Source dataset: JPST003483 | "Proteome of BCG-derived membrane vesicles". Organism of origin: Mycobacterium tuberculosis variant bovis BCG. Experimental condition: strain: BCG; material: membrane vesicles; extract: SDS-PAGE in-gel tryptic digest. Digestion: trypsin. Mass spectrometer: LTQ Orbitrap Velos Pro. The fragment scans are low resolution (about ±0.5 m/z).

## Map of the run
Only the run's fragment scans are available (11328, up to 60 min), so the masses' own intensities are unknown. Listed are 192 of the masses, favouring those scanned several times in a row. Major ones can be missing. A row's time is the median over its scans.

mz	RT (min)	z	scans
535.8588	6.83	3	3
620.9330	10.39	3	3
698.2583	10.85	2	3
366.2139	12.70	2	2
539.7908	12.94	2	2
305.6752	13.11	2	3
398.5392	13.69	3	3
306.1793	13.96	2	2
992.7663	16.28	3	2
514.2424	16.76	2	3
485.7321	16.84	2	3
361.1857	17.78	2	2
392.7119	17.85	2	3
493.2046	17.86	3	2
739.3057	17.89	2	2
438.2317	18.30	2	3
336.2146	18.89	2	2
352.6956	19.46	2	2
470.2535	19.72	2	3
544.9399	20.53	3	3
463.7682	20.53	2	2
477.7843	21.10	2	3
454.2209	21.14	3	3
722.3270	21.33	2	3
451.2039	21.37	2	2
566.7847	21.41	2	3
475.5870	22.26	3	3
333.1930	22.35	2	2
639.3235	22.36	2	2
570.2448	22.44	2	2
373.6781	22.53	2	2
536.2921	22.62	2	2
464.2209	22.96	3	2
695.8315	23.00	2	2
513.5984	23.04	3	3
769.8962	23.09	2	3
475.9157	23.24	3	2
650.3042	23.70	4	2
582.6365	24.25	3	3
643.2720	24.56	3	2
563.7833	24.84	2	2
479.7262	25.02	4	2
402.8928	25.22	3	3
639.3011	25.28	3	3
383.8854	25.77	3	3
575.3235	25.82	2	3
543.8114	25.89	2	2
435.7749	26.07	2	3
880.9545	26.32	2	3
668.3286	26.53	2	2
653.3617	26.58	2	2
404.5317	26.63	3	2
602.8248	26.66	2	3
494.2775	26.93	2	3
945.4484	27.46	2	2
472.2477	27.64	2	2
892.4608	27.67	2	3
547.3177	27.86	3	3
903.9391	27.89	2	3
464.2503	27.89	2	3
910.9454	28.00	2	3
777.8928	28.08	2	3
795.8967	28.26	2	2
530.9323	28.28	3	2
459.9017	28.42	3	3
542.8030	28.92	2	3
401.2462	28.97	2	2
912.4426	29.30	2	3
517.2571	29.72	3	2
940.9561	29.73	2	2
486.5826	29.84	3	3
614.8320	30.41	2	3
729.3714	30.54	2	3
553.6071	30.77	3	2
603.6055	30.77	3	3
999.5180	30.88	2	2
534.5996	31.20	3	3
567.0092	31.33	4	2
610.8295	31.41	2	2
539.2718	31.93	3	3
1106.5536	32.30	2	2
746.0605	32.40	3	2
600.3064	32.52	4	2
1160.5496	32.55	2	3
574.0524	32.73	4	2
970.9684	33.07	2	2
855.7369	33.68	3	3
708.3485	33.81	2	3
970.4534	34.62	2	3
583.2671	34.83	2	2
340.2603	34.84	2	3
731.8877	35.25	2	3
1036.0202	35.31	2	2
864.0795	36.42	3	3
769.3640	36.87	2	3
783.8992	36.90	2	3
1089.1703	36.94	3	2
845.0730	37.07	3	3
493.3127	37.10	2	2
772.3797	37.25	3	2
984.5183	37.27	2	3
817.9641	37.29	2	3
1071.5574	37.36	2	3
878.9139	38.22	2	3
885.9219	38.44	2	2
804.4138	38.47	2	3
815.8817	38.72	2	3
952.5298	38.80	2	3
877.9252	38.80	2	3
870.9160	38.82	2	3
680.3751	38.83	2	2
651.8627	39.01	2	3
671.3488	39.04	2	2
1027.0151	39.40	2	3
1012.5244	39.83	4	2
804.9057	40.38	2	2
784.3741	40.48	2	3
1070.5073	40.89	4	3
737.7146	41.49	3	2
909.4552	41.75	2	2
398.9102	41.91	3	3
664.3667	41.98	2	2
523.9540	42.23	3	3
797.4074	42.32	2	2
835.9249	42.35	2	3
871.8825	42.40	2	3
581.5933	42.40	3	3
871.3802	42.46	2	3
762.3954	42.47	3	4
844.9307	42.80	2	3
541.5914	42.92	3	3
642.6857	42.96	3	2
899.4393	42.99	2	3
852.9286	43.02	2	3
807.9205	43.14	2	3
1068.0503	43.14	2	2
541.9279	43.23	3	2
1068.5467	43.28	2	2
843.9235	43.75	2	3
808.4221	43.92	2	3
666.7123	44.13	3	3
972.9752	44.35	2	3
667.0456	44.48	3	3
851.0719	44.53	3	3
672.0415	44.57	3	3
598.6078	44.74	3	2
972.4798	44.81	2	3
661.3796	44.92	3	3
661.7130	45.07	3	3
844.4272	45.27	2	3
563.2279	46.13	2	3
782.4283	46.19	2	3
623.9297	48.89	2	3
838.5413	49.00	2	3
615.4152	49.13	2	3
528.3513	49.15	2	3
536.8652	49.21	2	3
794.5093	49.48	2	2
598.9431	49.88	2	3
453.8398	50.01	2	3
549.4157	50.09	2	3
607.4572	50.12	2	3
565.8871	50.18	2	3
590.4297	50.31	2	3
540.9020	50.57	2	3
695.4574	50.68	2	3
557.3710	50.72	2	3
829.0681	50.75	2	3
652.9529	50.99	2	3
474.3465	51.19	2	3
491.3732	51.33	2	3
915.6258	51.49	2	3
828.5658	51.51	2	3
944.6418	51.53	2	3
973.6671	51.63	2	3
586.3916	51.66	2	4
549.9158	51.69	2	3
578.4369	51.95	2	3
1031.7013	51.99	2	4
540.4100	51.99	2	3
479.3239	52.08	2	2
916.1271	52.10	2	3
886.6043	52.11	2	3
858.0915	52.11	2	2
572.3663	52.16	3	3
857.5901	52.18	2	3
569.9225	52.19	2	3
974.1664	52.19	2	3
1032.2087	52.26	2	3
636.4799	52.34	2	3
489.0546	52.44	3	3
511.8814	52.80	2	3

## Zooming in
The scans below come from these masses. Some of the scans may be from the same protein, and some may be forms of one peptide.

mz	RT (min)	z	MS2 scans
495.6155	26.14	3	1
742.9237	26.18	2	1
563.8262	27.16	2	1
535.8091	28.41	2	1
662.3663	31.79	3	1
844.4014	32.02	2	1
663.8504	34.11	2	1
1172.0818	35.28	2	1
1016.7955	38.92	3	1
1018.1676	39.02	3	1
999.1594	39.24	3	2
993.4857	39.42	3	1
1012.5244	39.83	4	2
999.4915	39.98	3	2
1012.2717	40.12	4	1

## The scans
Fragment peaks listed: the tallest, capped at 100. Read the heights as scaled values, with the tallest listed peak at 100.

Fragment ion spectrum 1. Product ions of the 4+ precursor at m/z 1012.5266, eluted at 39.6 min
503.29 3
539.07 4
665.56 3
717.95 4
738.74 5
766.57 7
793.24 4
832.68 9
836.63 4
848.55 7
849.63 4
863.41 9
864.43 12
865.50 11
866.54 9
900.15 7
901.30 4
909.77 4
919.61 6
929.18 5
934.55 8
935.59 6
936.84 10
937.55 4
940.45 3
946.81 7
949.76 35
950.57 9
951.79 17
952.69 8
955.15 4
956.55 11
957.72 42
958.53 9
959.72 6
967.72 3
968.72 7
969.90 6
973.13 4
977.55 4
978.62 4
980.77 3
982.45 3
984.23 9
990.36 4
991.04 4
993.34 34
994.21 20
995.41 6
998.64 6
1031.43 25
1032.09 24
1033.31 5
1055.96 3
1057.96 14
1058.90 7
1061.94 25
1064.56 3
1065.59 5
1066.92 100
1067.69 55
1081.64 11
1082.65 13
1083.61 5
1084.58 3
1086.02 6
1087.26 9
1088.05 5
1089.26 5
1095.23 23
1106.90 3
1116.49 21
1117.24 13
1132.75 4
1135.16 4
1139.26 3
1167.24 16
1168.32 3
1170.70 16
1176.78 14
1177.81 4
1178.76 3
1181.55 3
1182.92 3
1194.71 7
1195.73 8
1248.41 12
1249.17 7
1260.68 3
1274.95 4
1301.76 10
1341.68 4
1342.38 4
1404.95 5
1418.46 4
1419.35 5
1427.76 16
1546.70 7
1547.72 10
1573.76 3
Annotated peaks: 503.29 (y4); 956.55 (y9); 957.72 (y18(2+)); 993.34 (y19(2+)); 1066.92 (y20(2+)); 1248.41 (y23(2+)); 832.68 (y23(3+)); 1061.94 (y30(3+)); 766.57 (b7); 1081.64 (b10); 1194.71 (b11); 1032.09 (b19(2+)); 1064.56 (b10-NH3); 1176.78 (b11-H2O); 1116.49 (y21(2+) or b21(2+)); 1177.81 (b11-H2O iso1)
Suggested sequence: LNPDVNLVDTLN[Deamidated]GGEYTVFAPTNAAFDKLPAATIDQLK
Confidence: less likely
Runners-up: LNPDVNLVDTLNGGEYTVFAPTN[Deamidated]AAFDKLPAATIDQLK [less likely]
The peaks do not settle the modification site.
From: Cell surface glycolipoprotein MPT83 (mpt83, P9WNF3), if the peptide is right

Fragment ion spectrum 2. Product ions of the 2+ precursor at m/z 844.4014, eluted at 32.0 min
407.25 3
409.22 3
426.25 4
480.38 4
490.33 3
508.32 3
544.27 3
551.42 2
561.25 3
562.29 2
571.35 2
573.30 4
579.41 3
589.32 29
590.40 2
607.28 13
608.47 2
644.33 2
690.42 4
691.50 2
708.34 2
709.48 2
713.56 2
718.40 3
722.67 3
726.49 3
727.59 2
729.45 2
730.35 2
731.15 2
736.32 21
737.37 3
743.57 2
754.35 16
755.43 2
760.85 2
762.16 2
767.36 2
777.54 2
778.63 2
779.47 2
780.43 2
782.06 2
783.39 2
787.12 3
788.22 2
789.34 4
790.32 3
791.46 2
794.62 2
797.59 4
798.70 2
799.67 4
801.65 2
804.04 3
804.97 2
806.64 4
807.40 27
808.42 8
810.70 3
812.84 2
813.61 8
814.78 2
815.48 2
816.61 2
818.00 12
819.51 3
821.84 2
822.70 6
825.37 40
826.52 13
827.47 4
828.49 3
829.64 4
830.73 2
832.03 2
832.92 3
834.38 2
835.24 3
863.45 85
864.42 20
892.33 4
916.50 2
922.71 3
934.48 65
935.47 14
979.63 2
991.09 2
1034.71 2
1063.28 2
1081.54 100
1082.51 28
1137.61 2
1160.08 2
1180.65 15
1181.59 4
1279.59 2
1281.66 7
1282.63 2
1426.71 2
Annotated peaks: 409.22 (y3); 863.45 (y8); 934.48 (y9); 1081.54 (y10); 1180.65 (y11); 1281.66 (y12); 407.25 (b4); 508.32 (b5); 607.28 (b6); 754.35 (b7); 825.37 (b8); 1279.59 (b13); 490.33 (b5-H2O); 589.32 (b6-H2O); 736.32 (b7-H2O); 807.40 (b8-H2O); 590.40 (b6-H2O iso1); 608.47 (b6 iso1); 755.43 (b7 iso1); 808.42 (b8-H2O iso1); 826.52 (b8 iso1); 864.42 (y8 iso1); 935.47 (y9 iso1); 1082.51 (y10 iso1); 1181.59 (y11 iso1); 1282.63 (y12 iso1)
Suggested sequence: GGEYTVFAPTNAAFDK
Confidence: almost certain
From: Cell surface glycolipoprotein MPT83 (mpt83, P9WNF3)

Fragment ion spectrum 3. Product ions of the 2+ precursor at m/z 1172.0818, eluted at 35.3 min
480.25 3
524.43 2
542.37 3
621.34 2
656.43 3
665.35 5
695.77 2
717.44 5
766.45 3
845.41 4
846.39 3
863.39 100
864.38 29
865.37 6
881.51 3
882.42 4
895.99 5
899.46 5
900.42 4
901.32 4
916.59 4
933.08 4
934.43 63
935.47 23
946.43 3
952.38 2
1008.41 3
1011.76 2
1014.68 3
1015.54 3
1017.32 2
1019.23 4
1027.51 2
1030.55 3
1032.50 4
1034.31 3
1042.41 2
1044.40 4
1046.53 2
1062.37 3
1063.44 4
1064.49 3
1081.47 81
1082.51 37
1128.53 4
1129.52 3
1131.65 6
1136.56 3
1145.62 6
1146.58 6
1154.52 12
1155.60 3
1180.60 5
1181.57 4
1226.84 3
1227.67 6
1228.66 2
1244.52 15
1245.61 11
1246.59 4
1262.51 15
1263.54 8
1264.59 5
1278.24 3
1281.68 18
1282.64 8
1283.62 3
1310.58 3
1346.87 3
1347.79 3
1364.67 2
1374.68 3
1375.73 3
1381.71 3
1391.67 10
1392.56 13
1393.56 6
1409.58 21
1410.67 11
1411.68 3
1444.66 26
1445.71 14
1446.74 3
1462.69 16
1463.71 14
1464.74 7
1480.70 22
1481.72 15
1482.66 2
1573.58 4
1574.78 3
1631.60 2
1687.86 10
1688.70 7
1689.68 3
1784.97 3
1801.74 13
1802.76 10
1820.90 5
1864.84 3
Relative to scan 2, this peptide measures about 655.36 Da heavier. Recurring here: scan 2's y8, y9, y10, y11 and y12. Moved by the same mass: scan 2's b4 to 1062.37 (b10 here), b6 to 1262.51 (b12 here), b7 to 1409.58 (b13 here), b8 to 1480.70 (b14 here).
Annotated peaks: 480.25 (y4); 665.35 (y6); 766.45 (y7); 863.39 (y8); 934.43 (y9); 1081.47 (y10); 1180.60 (y11); 1281.68 (y12); 1444.66 (y13); 1687.86 (y16); 1801.74 (y17); 1008.41 (y19(2+)); 542.37 (b5); 656.43 (b6); 899.46 (b9); 1062.37 (b10); 1262.51 (b12); 1409.58 (b13); 1480.70 (b14); 845.41 (y8-H2O); 1063.44 (y10-H2O); 881.51 (b9-H2O); 882.42 (b9-NH3); 1044.40 (b10-H2O); 1244.52 (b12-H2O); 1391.67 (b13-H2O); 1392.56 (b13-NH3); 1462.69 (b14-H2O); 864.38 (y8 iso1); 935.47 (y9 iso1); 1082.51 (y10 iso1); 1181.57 (y11 iso1); 1282.64 (y12 iso1); 1393.56 (b13-NH3 iso1); 1410.67 (b13 iso1); 1445.71 (y13 iso1); 1481.72 (b14 iso1); 1688.70 (y16 iso1); 1802.76 (y17 iso1)
Suggested sequence: LVDTLNGGEYTVFAPTNAAFDK
Confidence: almost certain
From: Cell surface glycolipoprotein MPT83 (mpt83, P9WNF3)

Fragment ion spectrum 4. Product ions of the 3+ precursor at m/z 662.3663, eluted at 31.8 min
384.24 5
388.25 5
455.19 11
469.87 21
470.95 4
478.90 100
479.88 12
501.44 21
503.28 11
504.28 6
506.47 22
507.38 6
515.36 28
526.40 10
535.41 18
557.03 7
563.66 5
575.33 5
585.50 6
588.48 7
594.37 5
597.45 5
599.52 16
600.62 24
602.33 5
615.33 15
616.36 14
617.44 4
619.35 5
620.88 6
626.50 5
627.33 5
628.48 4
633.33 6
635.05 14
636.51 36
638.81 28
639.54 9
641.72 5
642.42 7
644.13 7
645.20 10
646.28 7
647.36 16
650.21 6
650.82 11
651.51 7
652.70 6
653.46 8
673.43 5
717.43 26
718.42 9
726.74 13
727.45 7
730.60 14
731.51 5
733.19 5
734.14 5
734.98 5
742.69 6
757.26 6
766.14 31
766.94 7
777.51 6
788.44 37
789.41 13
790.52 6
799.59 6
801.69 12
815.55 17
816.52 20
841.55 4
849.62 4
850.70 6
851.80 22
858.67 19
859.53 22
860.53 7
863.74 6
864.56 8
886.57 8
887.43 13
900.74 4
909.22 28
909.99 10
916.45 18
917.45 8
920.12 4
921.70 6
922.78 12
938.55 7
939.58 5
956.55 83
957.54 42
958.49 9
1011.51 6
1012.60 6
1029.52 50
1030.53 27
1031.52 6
Annotated peaks: 388.25 (y3); 503.28 (y4); 616.36 (y5); 717.43 (y6); 788.44 (y7); 859.53 (y8); 956.55 (y9); 478.90 (y9(2+)); 535.41 (y10(2+)); 730.60 (y13(2+)); 766.14 (y14(2+)); 801.69 (y15(2+)); 858.67 (y16(2+)); 909.22 (y17(2+)); 384.24 (b4); 455.19 (b5); 673.43 (b7); 916.45 (b9); 1029.52 (b10); 515.36 (b10(2+)); 635.05 (b13(2+)); 506.47 (b10-H2O(2+)); 526.40 (b6 or y10-H2O(2+)); 599.52 (y11(2+) or b12(2+)); 617.44 (y5 iso1); 718.42 (y6 iso1); 789.41 (y7 iso1); 860.53 (y8 iso1); 917.45 (b9 iso1); 1030.53 (b10 iso1)
Suggested sequence: APTNAAFDKLPAATIDQLK
Confidence: almost certain
From: Cell surface glycolipoprotein MPT83 (mpt83, P9WNF3)

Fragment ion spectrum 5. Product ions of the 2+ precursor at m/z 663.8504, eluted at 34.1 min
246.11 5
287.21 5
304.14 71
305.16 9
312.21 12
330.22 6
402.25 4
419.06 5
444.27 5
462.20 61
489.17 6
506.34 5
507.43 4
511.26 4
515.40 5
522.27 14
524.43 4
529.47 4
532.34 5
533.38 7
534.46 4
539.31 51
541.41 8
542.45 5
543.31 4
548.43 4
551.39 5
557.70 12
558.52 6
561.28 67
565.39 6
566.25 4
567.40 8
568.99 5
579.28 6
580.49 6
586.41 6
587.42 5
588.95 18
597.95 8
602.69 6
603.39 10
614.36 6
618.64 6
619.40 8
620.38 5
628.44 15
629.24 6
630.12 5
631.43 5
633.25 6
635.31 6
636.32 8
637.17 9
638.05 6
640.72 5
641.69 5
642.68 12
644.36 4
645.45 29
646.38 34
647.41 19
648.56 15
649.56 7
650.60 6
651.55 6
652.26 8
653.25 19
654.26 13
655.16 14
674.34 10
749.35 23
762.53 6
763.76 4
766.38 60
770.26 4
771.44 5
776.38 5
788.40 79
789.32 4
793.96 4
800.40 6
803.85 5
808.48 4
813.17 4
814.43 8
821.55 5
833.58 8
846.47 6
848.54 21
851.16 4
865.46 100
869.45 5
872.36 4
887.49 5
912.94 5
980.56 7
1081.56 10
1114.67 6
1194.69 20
Annotated peaks: 246.11 (y2); 462.20 (y4); 561.28 (y5); 674.34 (y6); 788.40 (y7); 887.49 (y8); 539.31 (b5); 653.25 (b6); 766.38 (b7); 865.46 (b8); 980.56 (b9); 1081.56 (b10); 1194.69 (b11); 869.45 (y8-H2O); 522.27 (b5-NH3); 635.31 (b6-H2O); 636.32 (b6-NH3); 749.35 (b7-NH3); 511.26 (a5); 655.16 (p-H2O(2+)); 789.32 (y7 iso1)
Suggested sequence: LNPDVNLVDTLN
Confidence: almost certain
From: Cell surface glycolipoprotein MPT83 (mpt83, P9WNF3)

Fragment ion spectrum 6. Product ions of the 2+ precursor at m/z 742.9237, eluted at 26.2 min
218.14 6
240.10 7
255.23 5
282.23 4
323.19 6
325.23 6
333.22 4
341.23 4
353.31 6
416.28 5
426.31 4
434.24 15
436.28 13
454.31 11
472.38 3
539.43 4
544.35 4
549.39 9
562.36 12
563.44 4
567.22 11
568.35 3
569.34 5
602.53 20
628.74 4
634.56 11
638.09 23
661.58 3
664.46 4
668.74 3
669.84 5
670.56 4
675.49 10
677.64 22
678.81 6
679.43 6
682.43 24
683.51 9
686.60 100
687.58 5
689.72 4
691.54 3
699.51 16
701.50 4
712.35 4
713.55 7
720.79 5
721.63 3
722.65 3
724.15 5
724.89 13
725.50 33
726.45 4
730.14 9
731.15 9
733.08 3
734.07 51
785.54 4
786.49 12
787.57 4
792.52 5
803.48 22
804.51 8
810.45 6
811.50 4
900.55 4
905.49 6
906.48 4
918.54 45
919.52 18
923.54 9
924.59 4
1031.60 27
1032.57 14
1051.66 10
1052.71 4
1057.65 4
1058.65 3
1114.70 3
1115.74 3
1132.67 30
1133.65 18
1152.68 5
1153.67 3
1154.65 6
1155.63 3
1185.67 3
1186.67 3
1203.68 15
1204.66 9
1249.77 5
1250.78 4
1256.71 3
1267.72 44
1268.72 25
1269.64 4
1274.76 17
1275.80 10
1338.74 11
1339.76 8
Annotated peaks: 218.14 (y2); 333.22 (y3); 434.24 (y4); 562.36 (y5); 675.49 (y6); 803.48 (y7); 918.54 (y8); 1031.60 (y9); 1132.67 (y10); 1203.68 (y11); 602.53 (y11(2+)); 1274.76 (y12); 638.09 (y12(2+)); 686.60 (y13(2+)); 282.23 (b3); 353.31 (b4); 454.31 (b5); 682.43 (b7); 810.45 (b8); 923.54 (b9); 1051.66 (b10); 1152.68 (b11); 1267.72 (b12); 634.56 (b12(2+)); 1338.74 (b13); 416.28 (y4-H2O); 544.35 (y5-H2O); 785.54 (y7-H2O); 786.49 (y7-NH3); 900.55 (y8-H2O); 1114.70 (y10-H2O); 1185.67 (y11-H2O); 1186.67 (y11-NH3); 1256.71 (y12-H2O); 677.64 (y13-H2O(2+)); 436.28 (b5-H2O); 549.39 (b6-H2O); 664.46 (b7-H2O); 792.52 (b8-H2O); 905.49 (b9-H2O); 1249.77 (b12-H2O); 325.23 (a4); 426.31 (a5); 539.43 (a6); 734.07 (p-H2O(2+)); 563.44 (y5 iso1); 683.51 (b7 iso1); 787.57 (y7-NH3 iso1); 804.51 (y7 iso1); 811.50 (b8 iso1); 919.52 (y8 iso1); 924.59 (b9 iso1); 1032.57 (y9 iso1); 1052.71 (b10 iso1); 1133.65 (y10 iso1); 1153.67 (b11 iso1); 1204.66 (y11 iso1); 1268.72 (b12 iso1); 1275.80 (y12 iso1); 1339.76 (b13 iso1)
Suggested sequence: LPAATIDQLKTDAK
Confidence: almost certain
From: Cell surface glycolipoprotein MPT83 (mpt83, P9WNF3)

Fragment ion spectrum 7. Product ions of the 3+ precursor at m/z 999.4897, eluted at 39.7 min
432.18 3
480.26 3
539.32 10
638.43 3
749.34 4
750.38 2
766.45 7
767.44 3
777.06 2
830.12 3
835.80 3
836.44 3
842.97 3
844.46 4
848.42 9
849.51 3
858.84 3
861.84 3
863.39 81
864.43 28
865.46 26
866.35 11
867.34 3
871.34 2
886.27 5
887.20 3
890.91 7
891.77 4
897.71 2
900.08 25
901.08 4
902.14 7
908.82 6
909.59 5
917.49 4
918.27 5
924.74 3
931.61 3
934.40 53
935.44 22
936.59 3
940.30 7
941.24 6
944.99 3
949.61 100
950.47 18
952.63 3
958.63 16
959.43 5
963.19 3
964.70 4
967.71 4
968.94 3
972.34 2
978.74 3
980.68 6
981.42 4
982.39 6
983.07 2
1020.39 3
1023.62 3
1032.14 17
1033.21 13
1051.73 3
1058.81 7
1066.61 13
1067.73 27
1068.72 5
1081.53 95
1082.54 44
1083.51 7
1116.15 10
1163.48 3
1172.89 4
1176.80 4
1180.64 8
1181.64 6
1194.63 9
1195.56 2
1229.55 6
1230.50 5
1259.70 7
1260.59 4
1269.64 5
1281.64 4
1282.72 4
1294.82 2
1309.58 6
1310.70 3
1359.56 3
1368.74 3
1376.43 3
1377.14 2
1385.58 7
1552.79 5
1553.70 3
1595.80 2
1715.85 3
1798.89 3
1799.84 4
Compared with scan 3, this peptide measures about 653.30 Da heavier. The peaks in common include that scan's y4, y7, y8, y9, y10, y11 and y12. Shifted by that mass: scan 3's b6 to 1309.58 (b12 here), b9 to 1552.79 (b15 here), b10 to 1715.85 (b16 here).
Annotated peaks: 480.26 (y4); 766.45 (y7); 863.39 (y8); 934.40 (y9); 1081.53 (y10); 1180.64 (y11); 1281.64 (y12); 844.46 (y16(2+)); 1229.55 (y23(2+)); 539.32 (b5); 981.42 (b9); 1309.58 (b12); 1552.79 (b15); 1715.85 (b16); 958.63 (b18(2+)); 1032.14 (b19(2+)); 1067.73 (b20(2+)); 1116.15 (b21(2+)); 848.42 (b8-H2O); 1798.89 (b17-H2O); 1799.84 (b17-NH3); 900.08 (b17-H2O(2+)); 949.61 (b18-H2O(2+)); 849.51 (b8-H2O iso1); 864.43 (y8 iso1); 935.44 (y9 iso1); 1181.64 (y11 iso1); 1282.72 (y12 iso1); 1310.70 (b12 iso1); 1553.70 (b15 iso1)
Suggested sequence: LNPDVN[Deamidated]LVDTLNGGEYTVFAPTNAAFDK
Confidence: about even
Runners-up: LNPDVNLVDTLN[Deamidated]GGEYTVFAPTNAAFDK [less likely]
The peaks do not settle the modification site.
From: Cell surface glycolipoprotein MPT83 (mpt83, P9WNF3)

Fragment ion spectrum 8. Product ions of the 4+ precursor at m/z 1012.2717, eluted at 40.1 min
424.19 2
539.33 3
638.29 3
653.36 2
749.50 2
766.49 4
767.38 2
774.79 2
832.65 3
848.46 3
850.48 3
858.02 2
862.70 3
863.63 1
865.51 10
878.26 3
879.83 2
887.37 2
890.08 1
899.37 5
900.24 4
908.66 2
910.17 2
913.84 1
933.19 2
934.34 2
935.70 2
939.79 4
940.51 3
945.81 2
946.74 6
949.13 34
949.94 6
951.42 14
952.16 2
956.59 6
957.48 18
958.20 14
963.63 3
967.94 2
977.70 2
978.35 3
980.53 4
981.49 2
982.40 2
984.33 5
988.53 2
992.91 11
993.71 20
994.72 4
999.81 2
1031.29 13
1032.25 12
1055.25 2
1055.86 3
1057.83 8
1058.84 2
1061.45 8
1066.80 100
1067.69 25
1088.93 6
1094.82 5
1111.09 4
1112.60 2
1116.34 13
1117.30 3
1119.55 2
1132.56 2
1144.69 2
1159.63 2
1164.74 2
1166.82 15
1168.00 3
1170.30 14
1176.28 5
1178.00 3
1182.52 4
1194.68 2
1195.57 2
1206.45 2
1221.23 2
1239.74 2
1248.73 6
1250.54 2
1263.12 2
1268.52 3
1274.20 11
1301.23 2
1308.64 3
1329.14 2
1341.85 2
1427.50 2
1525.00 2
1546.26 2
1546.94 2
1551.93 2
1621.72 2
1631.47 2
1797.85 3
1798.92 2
Relative to scan 5, the neutral mass is about 2719.37 Da heavier. Recurring here: scan 5's b5, b7, b8, b9 and b11.
Annotated peaks: 956.59 (y9); 957.48 (y18(2+)); 992.91 (y19(2+)); 1066.80 (y20(2+)); 1116.34 (y21(2+)); 1166.82 (y22(2+)); 951.42 (y27(3+)); 1170.30 (y33(3+)); 539.33 (b5); 766.49 (b7); 865.51 (b8); 980.53 (b9); 1194.68 (b11); 1308.64 (b12); 1031.29 (b19(2+)); 848.46 (b8-NH3); 1797.85 (b17-H2O); 949.13 (b18-H2O(2+)); 1057.83 (y20-H2O(2+) or b20-H2O(2+)); 767.38 (b7 iso1); 981.49 (b9 iso1); 1195.57 (b11 iso1); 1798.92 (b17-H2O iso1)
Suggested sequence: LNPDVNLVDTLNGGEYTVFAPTNAAFDKLPAATIDQLK
Confidence: highly likely
From: Cell surface glycolipoprotein MPT83 (mpt83, P9WNF3)

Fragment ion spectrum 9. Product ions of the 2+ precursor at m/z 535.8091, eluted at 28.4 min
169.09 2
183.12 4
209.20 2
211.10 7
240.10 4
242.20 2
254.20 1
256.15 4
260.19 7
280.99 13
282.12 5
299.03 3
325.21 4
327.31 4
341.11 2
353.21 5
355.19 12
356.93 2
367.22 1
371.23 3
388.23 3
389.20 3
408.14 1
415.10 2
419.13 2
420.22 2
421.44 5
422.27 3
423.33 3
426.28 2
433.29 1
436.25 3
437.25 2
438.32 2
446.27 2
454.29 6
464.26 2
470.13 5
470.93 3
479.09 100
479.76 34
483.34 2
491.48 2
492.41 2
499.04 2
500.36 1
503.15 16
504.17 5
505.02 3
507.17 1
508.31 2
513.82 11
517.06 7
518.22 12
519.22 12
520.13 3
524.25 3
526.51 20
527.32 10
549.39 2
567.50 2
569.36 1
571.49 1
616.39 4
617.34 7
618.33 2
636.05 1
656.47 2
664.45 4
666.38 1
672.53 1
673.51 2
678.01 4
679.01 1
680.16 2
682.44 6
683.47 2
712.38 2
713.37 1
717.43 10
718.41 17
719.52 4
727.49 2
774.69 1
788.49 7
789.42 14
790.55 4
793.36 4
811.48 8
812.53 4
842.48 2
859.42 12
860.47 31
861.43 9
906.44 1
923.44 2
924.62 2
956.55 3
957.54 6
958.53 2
Compared with scan 6, this peptide measures about 414.23 Da lighter. Shared peaks include that scan's b4, b5 and b7. Moved by the same mass: scan 6's y7 to 389.20 (y3 here), y9 to 617.34 (y5 here), y10 to 718.41 (y6 here), y11 to 789.42 (y7 here), y12 to 860.47 (y8 here).
Annotated peaks: 260.19 (y2); 389.20 (y3); 617.34 (y5); 718.41 (y6); 789.42 (y7); 860.47 (y8); 957.54 (y9); 479.09 (y9(2+)); 211.10 (b2); 353.21 (b4); 454.29 (b5); 682.44 (b7); 811.48 (b8); 371.23 (y3-H2O); 842.48 (y8-H2O); 436.25 (b5-H2O); 664.45 (b7-H2O); 793.36 (b8-H2O); 183.12 (a2); 325.21 (a4); 618.33 (y5 iso1); 683.47 (b7 iso1); 719.52 (y6 iso1); 790.55 (y7 iso1); 812.53 (b8 iso1); 861.43 (y8 iso1); 958.53 (y9 iso1)
Suggested sequence: LPAATIDQ[Deamidated]LK
Confidence: almost certain
From: Cell surface glycolipoprotein MPT83 (mpt83, P9WNF3)

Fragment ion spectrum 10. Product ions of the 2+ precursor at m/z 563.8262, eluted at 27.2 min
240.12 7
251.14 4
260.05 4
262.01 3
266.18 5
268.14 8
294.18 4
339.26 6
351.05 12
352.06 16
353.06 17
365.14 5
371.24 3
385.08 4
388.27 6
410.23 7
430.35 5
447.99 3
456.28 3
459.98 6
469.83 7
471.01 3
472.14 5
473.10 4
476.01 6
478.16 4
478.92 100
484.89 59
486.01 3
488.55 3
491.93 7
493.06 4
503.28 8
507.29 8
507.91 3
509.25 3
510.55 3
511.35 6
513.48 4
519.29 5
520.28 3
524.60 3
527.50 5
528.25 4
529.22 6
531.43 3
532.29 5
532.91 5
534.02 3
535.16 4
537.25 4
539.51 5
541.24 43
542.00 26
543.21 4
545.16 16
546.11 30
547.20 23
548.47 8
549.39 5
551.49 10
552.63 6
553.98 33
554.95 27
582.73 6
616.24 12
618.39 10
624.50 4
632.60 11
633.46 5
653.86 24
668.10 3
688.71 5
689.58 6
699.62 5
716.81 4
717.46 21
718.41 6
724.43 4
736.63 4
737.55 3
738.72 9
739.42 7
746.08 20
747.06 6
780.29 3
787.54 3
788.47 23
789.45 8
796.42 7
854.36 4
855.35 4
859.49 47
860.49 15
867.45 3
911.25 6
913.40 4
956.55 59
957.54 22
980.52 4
Relative to scan 4, this peptide measures about 858.44 Da lighter. Recurring here: that scan's y3, y4, y5, y6, y7, y8, y9 and y9(2+).
Annotated peaks: 388.27 (y3); 503.28 (y4); 616.24 (y5); 717.46 (y6); 788.47 (y7); 859.49 (y8); 956.55 (y9); 478.92 (y9(2+)); 268.14 (b2); 339.26 (b3); 410.23 (b4); 511.35 (b5); 739.42 (b7); 867.45 (b8); 980.52 (b9); 371.24 (y3-NH3); 718.41 (y6 iso1); 789.45 (y7 iso1); 860.49 (y8 iso1); 957.54 (y9 iso1)
Suggested sequence: [Carbamidomethyl]-LPAATIDQLK
Confidence: more likely than not
From: Cell surface glycolipoprotein MPT83 (mpt83, P9WNF3), if the peptide is right

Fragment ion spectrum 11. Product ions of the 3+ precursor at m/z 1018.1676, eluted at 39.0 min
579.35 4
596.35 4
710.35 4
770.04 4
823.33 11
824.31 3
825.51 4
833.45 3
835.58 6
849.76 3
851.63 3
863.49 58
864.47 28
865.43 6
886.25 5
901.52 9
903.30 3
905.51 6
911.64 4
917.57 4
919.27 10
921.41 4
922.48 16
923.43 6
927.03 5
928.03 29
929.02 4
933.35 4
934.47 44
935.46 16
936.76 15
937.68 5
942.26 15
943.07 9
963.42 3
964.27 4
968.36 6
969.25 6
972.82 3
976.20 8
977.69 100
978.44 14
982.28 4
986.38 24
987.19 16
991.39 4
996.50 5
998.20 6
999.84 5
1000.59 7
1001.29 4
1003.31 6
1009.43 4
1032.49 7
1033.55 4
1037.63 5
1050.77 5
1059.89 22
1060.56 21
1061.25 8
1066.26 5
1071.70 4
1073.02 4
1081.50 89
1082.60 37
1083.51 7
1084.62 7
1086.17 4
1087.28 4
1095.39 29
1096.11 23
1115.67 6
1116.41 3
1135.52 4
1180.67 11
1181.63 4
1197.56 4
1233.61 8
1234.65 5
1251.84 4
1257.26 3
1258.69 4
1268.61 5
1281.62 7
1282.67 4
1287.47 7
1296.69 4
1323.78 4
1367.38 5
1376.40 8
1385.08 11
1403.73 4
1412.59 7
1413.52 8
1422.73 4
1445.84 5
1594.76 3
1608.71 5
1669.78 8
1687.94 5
Compared with scan 3, the neutral mass is about 709.33 Da heavier. The peaks in common include that scan's y8, y9, y10, y11 and y12. Moved by the same mass: that scan's b9 to 1608.71 (b15 here).
Annotated peaks: 863.49 (y8); 934.47 (y9); 1081.50 (y10); 1180.67 (y11); 1281.62 (y12); 901.52 (y17(2+)); 1115.67 (y21(2+)); 1385.08 (y26(2+)); 596.35 (b5); 710.35 (b6); 823.33 (b7); 922.48 (b8); 1037.63 (b9); 1422.73 (b13); 1608.71 (b15); 936.76 (b17(2+)); 986.38 (b18(2+)); 1059.89 (b19(2+)); 1095.39 (b20(2+)); 1669.78 (y16-H2O); 905.51 (b8-NH3); 1233.61 (b11-H2O); 928.03 (b17-H2O(2+)); 977.69 (b18-H2O(2+)); 824.31 (b7 iso1); 864.47 (y8 iso1); 923.43 (b8 iso1); 935.46 (y9 iso1); 1082.60 (y10 iso1); 1181.63 (y11 iso1); 1282.67 (y12 iso1)
Suggested sequence: [Carbamidomethyl]-LNPDVNLVDTLNGGEYTVFAPTNAAFDK
Confidence: about even
Runners-up: LNPD[Carbamidomethyl]VNLVDTLNGGEYTVFAPTNAAFDK [less likely]
The peaks do not settle the modification site.
From: Cell surface glycolipoprotein MPT83 (mpt83, P9WNF3), if the peptide is right

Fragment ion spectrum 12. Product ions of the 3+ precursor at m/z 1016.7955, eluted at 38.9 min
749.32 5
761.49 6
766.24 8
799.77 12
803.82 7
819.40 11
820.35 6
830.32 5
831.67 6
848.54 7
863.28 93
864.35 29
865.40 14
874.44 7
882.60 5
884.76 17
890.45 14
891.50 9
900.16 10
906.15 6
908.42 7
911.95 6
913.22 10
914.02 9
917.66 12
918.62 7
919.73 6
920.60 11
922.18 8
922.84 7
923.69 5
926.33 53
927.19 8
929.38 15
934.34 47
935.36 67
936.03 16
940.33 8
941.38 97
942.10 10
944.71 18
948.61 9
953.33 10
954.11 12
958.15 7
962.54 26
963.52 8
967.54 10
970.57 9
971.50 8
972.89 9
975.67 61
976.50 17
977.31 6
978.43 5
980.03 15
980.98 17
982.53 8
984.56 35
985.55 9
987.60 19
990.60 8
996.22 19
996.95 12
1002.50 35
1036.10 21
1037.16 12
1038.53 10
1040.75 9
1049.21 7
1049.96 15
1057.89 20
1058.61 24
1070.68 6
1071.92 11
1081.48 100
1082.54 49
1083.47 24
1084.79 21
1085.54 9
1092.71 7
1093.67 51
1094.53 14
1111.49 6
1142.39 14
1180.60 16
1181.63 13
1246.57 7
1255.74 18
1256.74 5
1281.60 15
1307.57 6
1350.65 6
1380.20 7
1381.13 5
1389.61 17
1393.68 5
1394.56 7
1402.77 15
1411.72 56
Annotated peaks: 863.28 (y8); 934.34 (y9); 1180.60 (y11); 1281.60 (y12); 1255.74 (y23(2+)); 935.36 (b17(2+)); 1057.89 (b19(2+)); 1093.67 (b20(2+)); 766.24 (y7 or b7); 984.56 (y18(2+) or b18(2+)); 1081.48 (y10 or b10); 864.35 (y8 iso1); 1181.63 (y11 iso1)
Suggested sequence: LNPDVNLVDTLNGGEYTVFAPTNAAFDK with an iron(III) ion in place of three protons (+52.911 Da); the site is not settled
Confidence: about even
From: Cell surface glycolipoprotein MPT83 (mpt83, P9WNF3), if the peptide is right

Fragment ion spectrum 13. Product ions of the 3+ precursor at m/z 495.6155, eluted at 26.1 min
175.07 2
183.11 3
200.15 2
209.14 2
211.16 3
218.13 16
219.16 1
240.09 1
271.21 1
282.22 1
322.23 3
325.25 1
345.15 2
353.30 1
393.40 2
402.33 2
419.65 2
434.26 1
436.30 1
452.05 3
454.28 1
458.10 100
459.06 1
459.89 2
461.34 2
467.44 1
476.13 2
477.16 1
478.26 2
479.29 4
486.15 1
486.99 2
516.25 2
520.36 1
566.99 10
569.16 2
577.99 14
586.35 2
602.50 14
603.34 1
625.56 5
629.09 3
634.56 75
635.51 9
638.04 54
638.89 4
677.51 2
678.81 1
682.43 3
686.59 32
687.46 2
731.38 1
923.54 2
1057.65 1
Same neutral mass as scan 6, at another charge and at about the same time. Shared peaks include scan 6's b7, b9, b12(2+), y2, y11(2+), y12(2+) and y13(2+).
Annotated peaks: 218.13 (y2); 402.33 (y7(2+)); 516.25 (y9(2+)); 566.99 (y10(2+)); 602.50 (y11(2+)); 638.04 (y12(2+)); 686.59 (y13(2+)); 458.10 (y13(3+)); 211.16 (b2); 682.43 (b7); 923.54 (b9); 634.56 (b12(2+)); 200.15 (y2-H2O); 629.09 (y12-H2O(2+)); 625.56 (b12-H2O(2+)); 183.11 (a2)
Suggested sequence: LPAATIDQLKTDAK
Confidence: almost certain
From: Cell surface glycolipoprotein MPT83 (mpt83, P9WNF3)

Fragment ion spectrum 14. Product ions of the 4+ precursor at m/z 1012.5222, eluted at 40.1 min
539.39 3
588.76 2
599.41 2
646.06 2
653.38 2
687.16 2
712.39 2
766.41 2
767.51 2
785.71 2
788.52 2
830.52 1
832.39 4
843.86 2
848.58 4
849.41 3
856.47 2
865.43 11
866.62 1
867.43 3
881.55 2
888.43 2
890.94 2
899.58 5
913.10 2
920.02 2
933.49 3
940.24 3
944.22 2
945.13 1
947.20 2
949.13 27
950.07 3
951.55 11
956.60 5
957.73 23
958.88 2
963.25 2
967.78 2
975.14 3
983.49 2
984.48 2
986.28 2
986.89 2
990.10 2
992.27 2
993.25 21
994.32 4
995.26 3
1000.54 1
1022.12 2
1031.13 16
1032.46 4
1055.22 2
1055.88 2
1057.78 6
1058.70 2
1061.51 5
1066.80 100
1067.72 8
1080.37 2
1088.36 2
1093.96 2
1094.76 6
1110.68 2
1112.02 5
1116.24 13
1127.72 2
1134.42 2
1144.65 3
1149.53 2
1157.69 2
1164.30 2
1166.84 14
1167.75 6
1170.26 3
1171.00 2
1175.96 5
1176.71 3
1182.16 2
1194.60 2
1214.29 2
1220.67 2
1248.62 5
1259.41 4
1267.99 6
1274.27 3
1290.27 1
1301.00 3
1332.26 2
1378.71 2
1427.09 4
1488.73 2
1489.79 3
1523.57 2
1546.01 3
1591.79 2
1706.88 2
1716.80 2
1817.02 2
Relative to scan 8, this peptide measures about 1.00 Da heavier. Recurring here: scan 8's b5, b7, b8, y9, y18(2+), y19(2+) and y20(2+).
Annotated peaks: 956.60 (y9); 957.73 (y18(2+)); 993.25 (y19(2+)); 1066.80 (y20(2+)); 539.39 (b5); 653.38 (b6); 766.41 (b7); 865.43 (b8); 1259.41 (b24(2+)); 1489.79 (b28(2+)); 1116.24 (y21(2+) or b21(2+)); 1166.84 (y22(2+) or b22(2+)); 866.62 (b8 iso1)
Suggested sequence: LNPDVNLVDTLN[Deamidated]GGEYTVFAPTNAAFDKLPAATIDQLK
Confidence: more likely than not
From: Cell surface glycolipoprotein MPT83 (mpt83, P9WNF3), if the peptide is right

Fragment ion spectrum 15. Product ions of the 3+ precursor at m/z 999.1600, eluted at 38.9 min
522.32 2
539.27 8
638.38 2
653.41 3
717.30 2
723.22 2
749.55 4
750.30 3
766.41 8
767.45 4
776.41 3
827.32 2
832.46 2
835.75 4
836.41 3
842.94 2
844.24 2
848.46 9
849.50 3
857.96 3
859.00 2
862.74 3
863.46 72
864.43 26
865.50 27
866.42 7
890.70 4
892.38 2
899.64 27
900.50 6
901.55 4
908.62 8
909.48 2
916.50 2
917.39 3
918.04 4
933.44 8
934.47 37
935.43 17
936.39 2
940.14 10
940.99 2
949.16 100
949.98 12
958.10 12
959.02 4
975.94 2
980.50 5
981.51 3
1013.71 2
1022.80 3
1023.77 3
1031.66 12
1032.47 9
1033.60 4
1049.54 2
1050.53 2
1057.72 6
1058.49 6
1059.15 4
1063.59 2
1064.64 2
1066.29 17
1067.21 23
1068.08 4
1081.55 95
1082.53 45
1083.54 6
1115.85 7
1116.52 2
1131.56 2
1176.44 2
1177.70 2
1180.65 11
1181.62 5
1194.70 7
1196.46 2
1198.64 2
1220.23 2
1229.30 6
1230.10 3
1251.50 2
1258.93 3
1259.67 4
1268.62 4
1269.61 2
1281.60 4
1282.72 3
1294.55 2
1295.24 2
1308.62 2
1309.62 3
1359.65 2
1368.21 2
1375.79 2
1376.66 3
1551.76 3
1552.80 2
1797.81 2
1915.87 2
Against scan 3, this peptide measures about 652.31 Da heavier. The peaks in common include scan 3's y8, y9, y11 and y12. Shifted by that mass: scan 3's b5 to 1194.70 (b11 here), b6 to 1308.62 (b12 here), b9 to 1551.76 (b15 here).
Annotated peaks: 863.46 (y8); 934.47 (y9); 1180.65 (y11); 1281.60 (y12); 1066.29 (y20(2+)); 1229.30 (y23(2+)); 539.27 (b5); 653.41 (b6); 865.50 (b8); 980.50 (b9); 1194.70 (b11); 1308.62 (b12); 1551.76 (b15); 776.41 (b15(2+)); 857.96 (b16(2+)); 908.62 (b17(2+)); 1031.66 (b19(2+)); 1067.21 (b20(2+)); 916.50 (y9-H2O); 522.32 (b5-NH3); 848.46 (b8-NH3); 1177.70 (b11-NH3); 899.64 (b17-H2O(2+)); 766.41 (y7 or b7); 949.16 (b18-H2O(2+) or y18-H2O(2+)); 958.10 (y18(2+) or b18(2+)); 1081.55 (y10 or b10); 849.50 (b8-NH3 iso1); 864.43 (y8 iso1); 866.42 (b8 iso1); 935.43 (y9 iso1); 981.51 (b9 iso1); 1181.62 (y11 iso1); 1282.72 (y12 iso1); 1552.80 (b15 iso1)
Suggested sequence: LNPDVNLVDTLNGGEYTVFAPTNAAFDK
Confidence: highly likely
From: Cell surface glycolipoprotein MPT83 (mpt83, P9WNF3)

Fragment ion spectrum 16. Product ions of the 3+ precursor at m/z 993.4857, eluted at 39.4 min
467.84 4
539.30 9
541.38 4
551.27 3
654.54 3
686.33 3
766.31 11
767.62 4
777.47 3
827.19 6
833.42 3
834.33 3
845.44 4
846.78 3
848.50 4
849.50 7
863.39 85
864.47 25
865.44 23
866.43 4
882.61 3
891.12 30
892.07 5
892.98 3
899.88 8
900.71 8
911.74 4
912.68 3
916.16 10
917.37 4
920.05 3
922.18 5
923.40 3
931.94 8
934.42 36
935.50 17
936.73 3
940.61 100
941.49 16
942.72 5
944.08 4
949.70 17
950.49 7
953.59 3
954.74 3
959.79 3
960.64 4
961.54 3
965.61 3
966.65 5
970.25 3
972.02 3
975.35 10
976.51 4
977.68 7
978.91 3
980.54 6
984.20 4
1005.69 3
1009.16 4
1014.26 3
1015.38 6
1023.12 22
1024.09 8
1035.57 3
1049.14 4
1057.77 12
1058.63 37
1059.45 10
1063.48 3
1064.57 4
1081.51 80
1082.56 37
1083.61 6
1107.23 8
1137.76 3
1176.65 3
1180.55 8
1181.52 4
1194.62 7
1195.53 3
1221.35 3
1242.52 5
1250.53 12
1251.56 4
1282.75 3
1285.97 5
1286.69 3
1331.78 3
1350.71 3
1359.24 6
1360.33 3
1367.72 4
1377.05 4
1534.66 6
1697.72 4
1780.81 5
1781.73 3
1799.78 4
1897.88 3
Annotated peaks: 551.27 (y5); 766.31 (y7); 863.39 (y8); 934.42 (y9); 1180.55 (y11); 1057.77 (y20(2+)); 539.30 (b5); 980.54 (b9); 1194.62 (b11); 1534.66 (b15); 1697.72 (b16); 849.50 (b16(2+)); 899.88 (b17(2+)); 1023.12 (b19(2+)); 1058.63 (b20(2+)); 1250.53 (b24(2+)); 1359.24 (b26(2+)); 845.44 (y8-H2O); 1176.65 (b11-H2O); 1780.81 (b17-H2O); 891.12 (b17-H2O(2+)); 940.61 (b18-H2O(2+) or y18-H2O(2+)); 949.70 (y18(2+) or b18(2+)); 1081.51 (y10 or b10); 1107.23 (y21(2+) or b21(2+)); 864.47 (y8 iso1); 935.50 (y9 iso1); 1181.52 (y11 iso1); 1195.53 (b11 iso1); 1781.73 (b17-H2O iso1)
Suggested sequence: LNPDVNLVDTLN[Ammonia-loss]GGEYTVFAPTNAAFDK
Confidence: less likely
From: Cell surface glycolipoprotein MPT83 (mpt83, P9WNF3), if the peptide is right

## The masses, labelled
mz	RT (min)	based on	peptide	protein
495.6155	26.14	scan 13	LPAATIDQLKTDAK	mpt83
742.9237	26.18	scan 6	LPAATIDQLKTDAK	mpt83
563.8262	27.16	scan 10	[Carbamidomethyl]-LPAATIDQLK (uncertain)	mpt83, if the peptide is right
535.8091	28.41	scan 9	LPAATIDQ[Deamidated]LK	mpt83
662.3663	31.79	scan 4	APTNAAFDKLPAATIDQLK	mpt83
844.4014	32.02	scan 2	GGEYTVFAPTNAAFDK	mpt83
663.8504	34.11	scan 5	LNPDVNLVDTLN	mpt83
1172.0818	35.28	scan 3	LVDTLNGGEYTVFAPTNAAFDK	mpt83
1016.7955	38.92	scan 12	LNPDVNLVDTLNGGEYTVFAPTNAAFDK with an iron(III) ion in place of three protons (+52.911 Da) (unlocalised) (only a guess)	mpt83, if the peptide is right
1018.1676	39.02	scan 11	[Carbamidomethyl]-LNPDVNLVDTLNGGEYTVFAPTNAAFDK (uncertain)	mpt83, if the peptide is right
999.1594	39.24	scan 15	LNPDVNLVDTLNGGEYTVFAPTNAAFDK	mpt83
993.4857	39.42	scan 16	LNPDVNLVDTLN[Ammonia-loss]GGEYTVFAPTNAAFDK (only a guess)	mpt83, if the peptide is right
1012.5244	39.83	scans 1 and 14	LNPDVNLVDTLN[Deamidated]GGEYTVFAPTNAAFDKLPAATIDQLK (uncertain)	mpt83, if the peptide is right
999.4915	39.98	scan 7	LNPDVN[Deamidated]LVDTLNGGEYTVFAPTNAAFDK (site uncertain)	mpt83
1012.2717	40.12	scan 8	LNPDVNLVDTLNGGEYTVFAPTNAAFDKLPAATIDQLK	mpt83

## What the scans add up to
- Scans 2, 3, 4, 5, 6, 7, 8, 9, 13 and 15: 8 peptides of Cell surface glycolipoprotein MPT83 (mpt83, P9WNF3). These scans cover residues 107-148 of its 220 residues. Scans 1, 10, 11, 12, 14 and 16 may belong here too.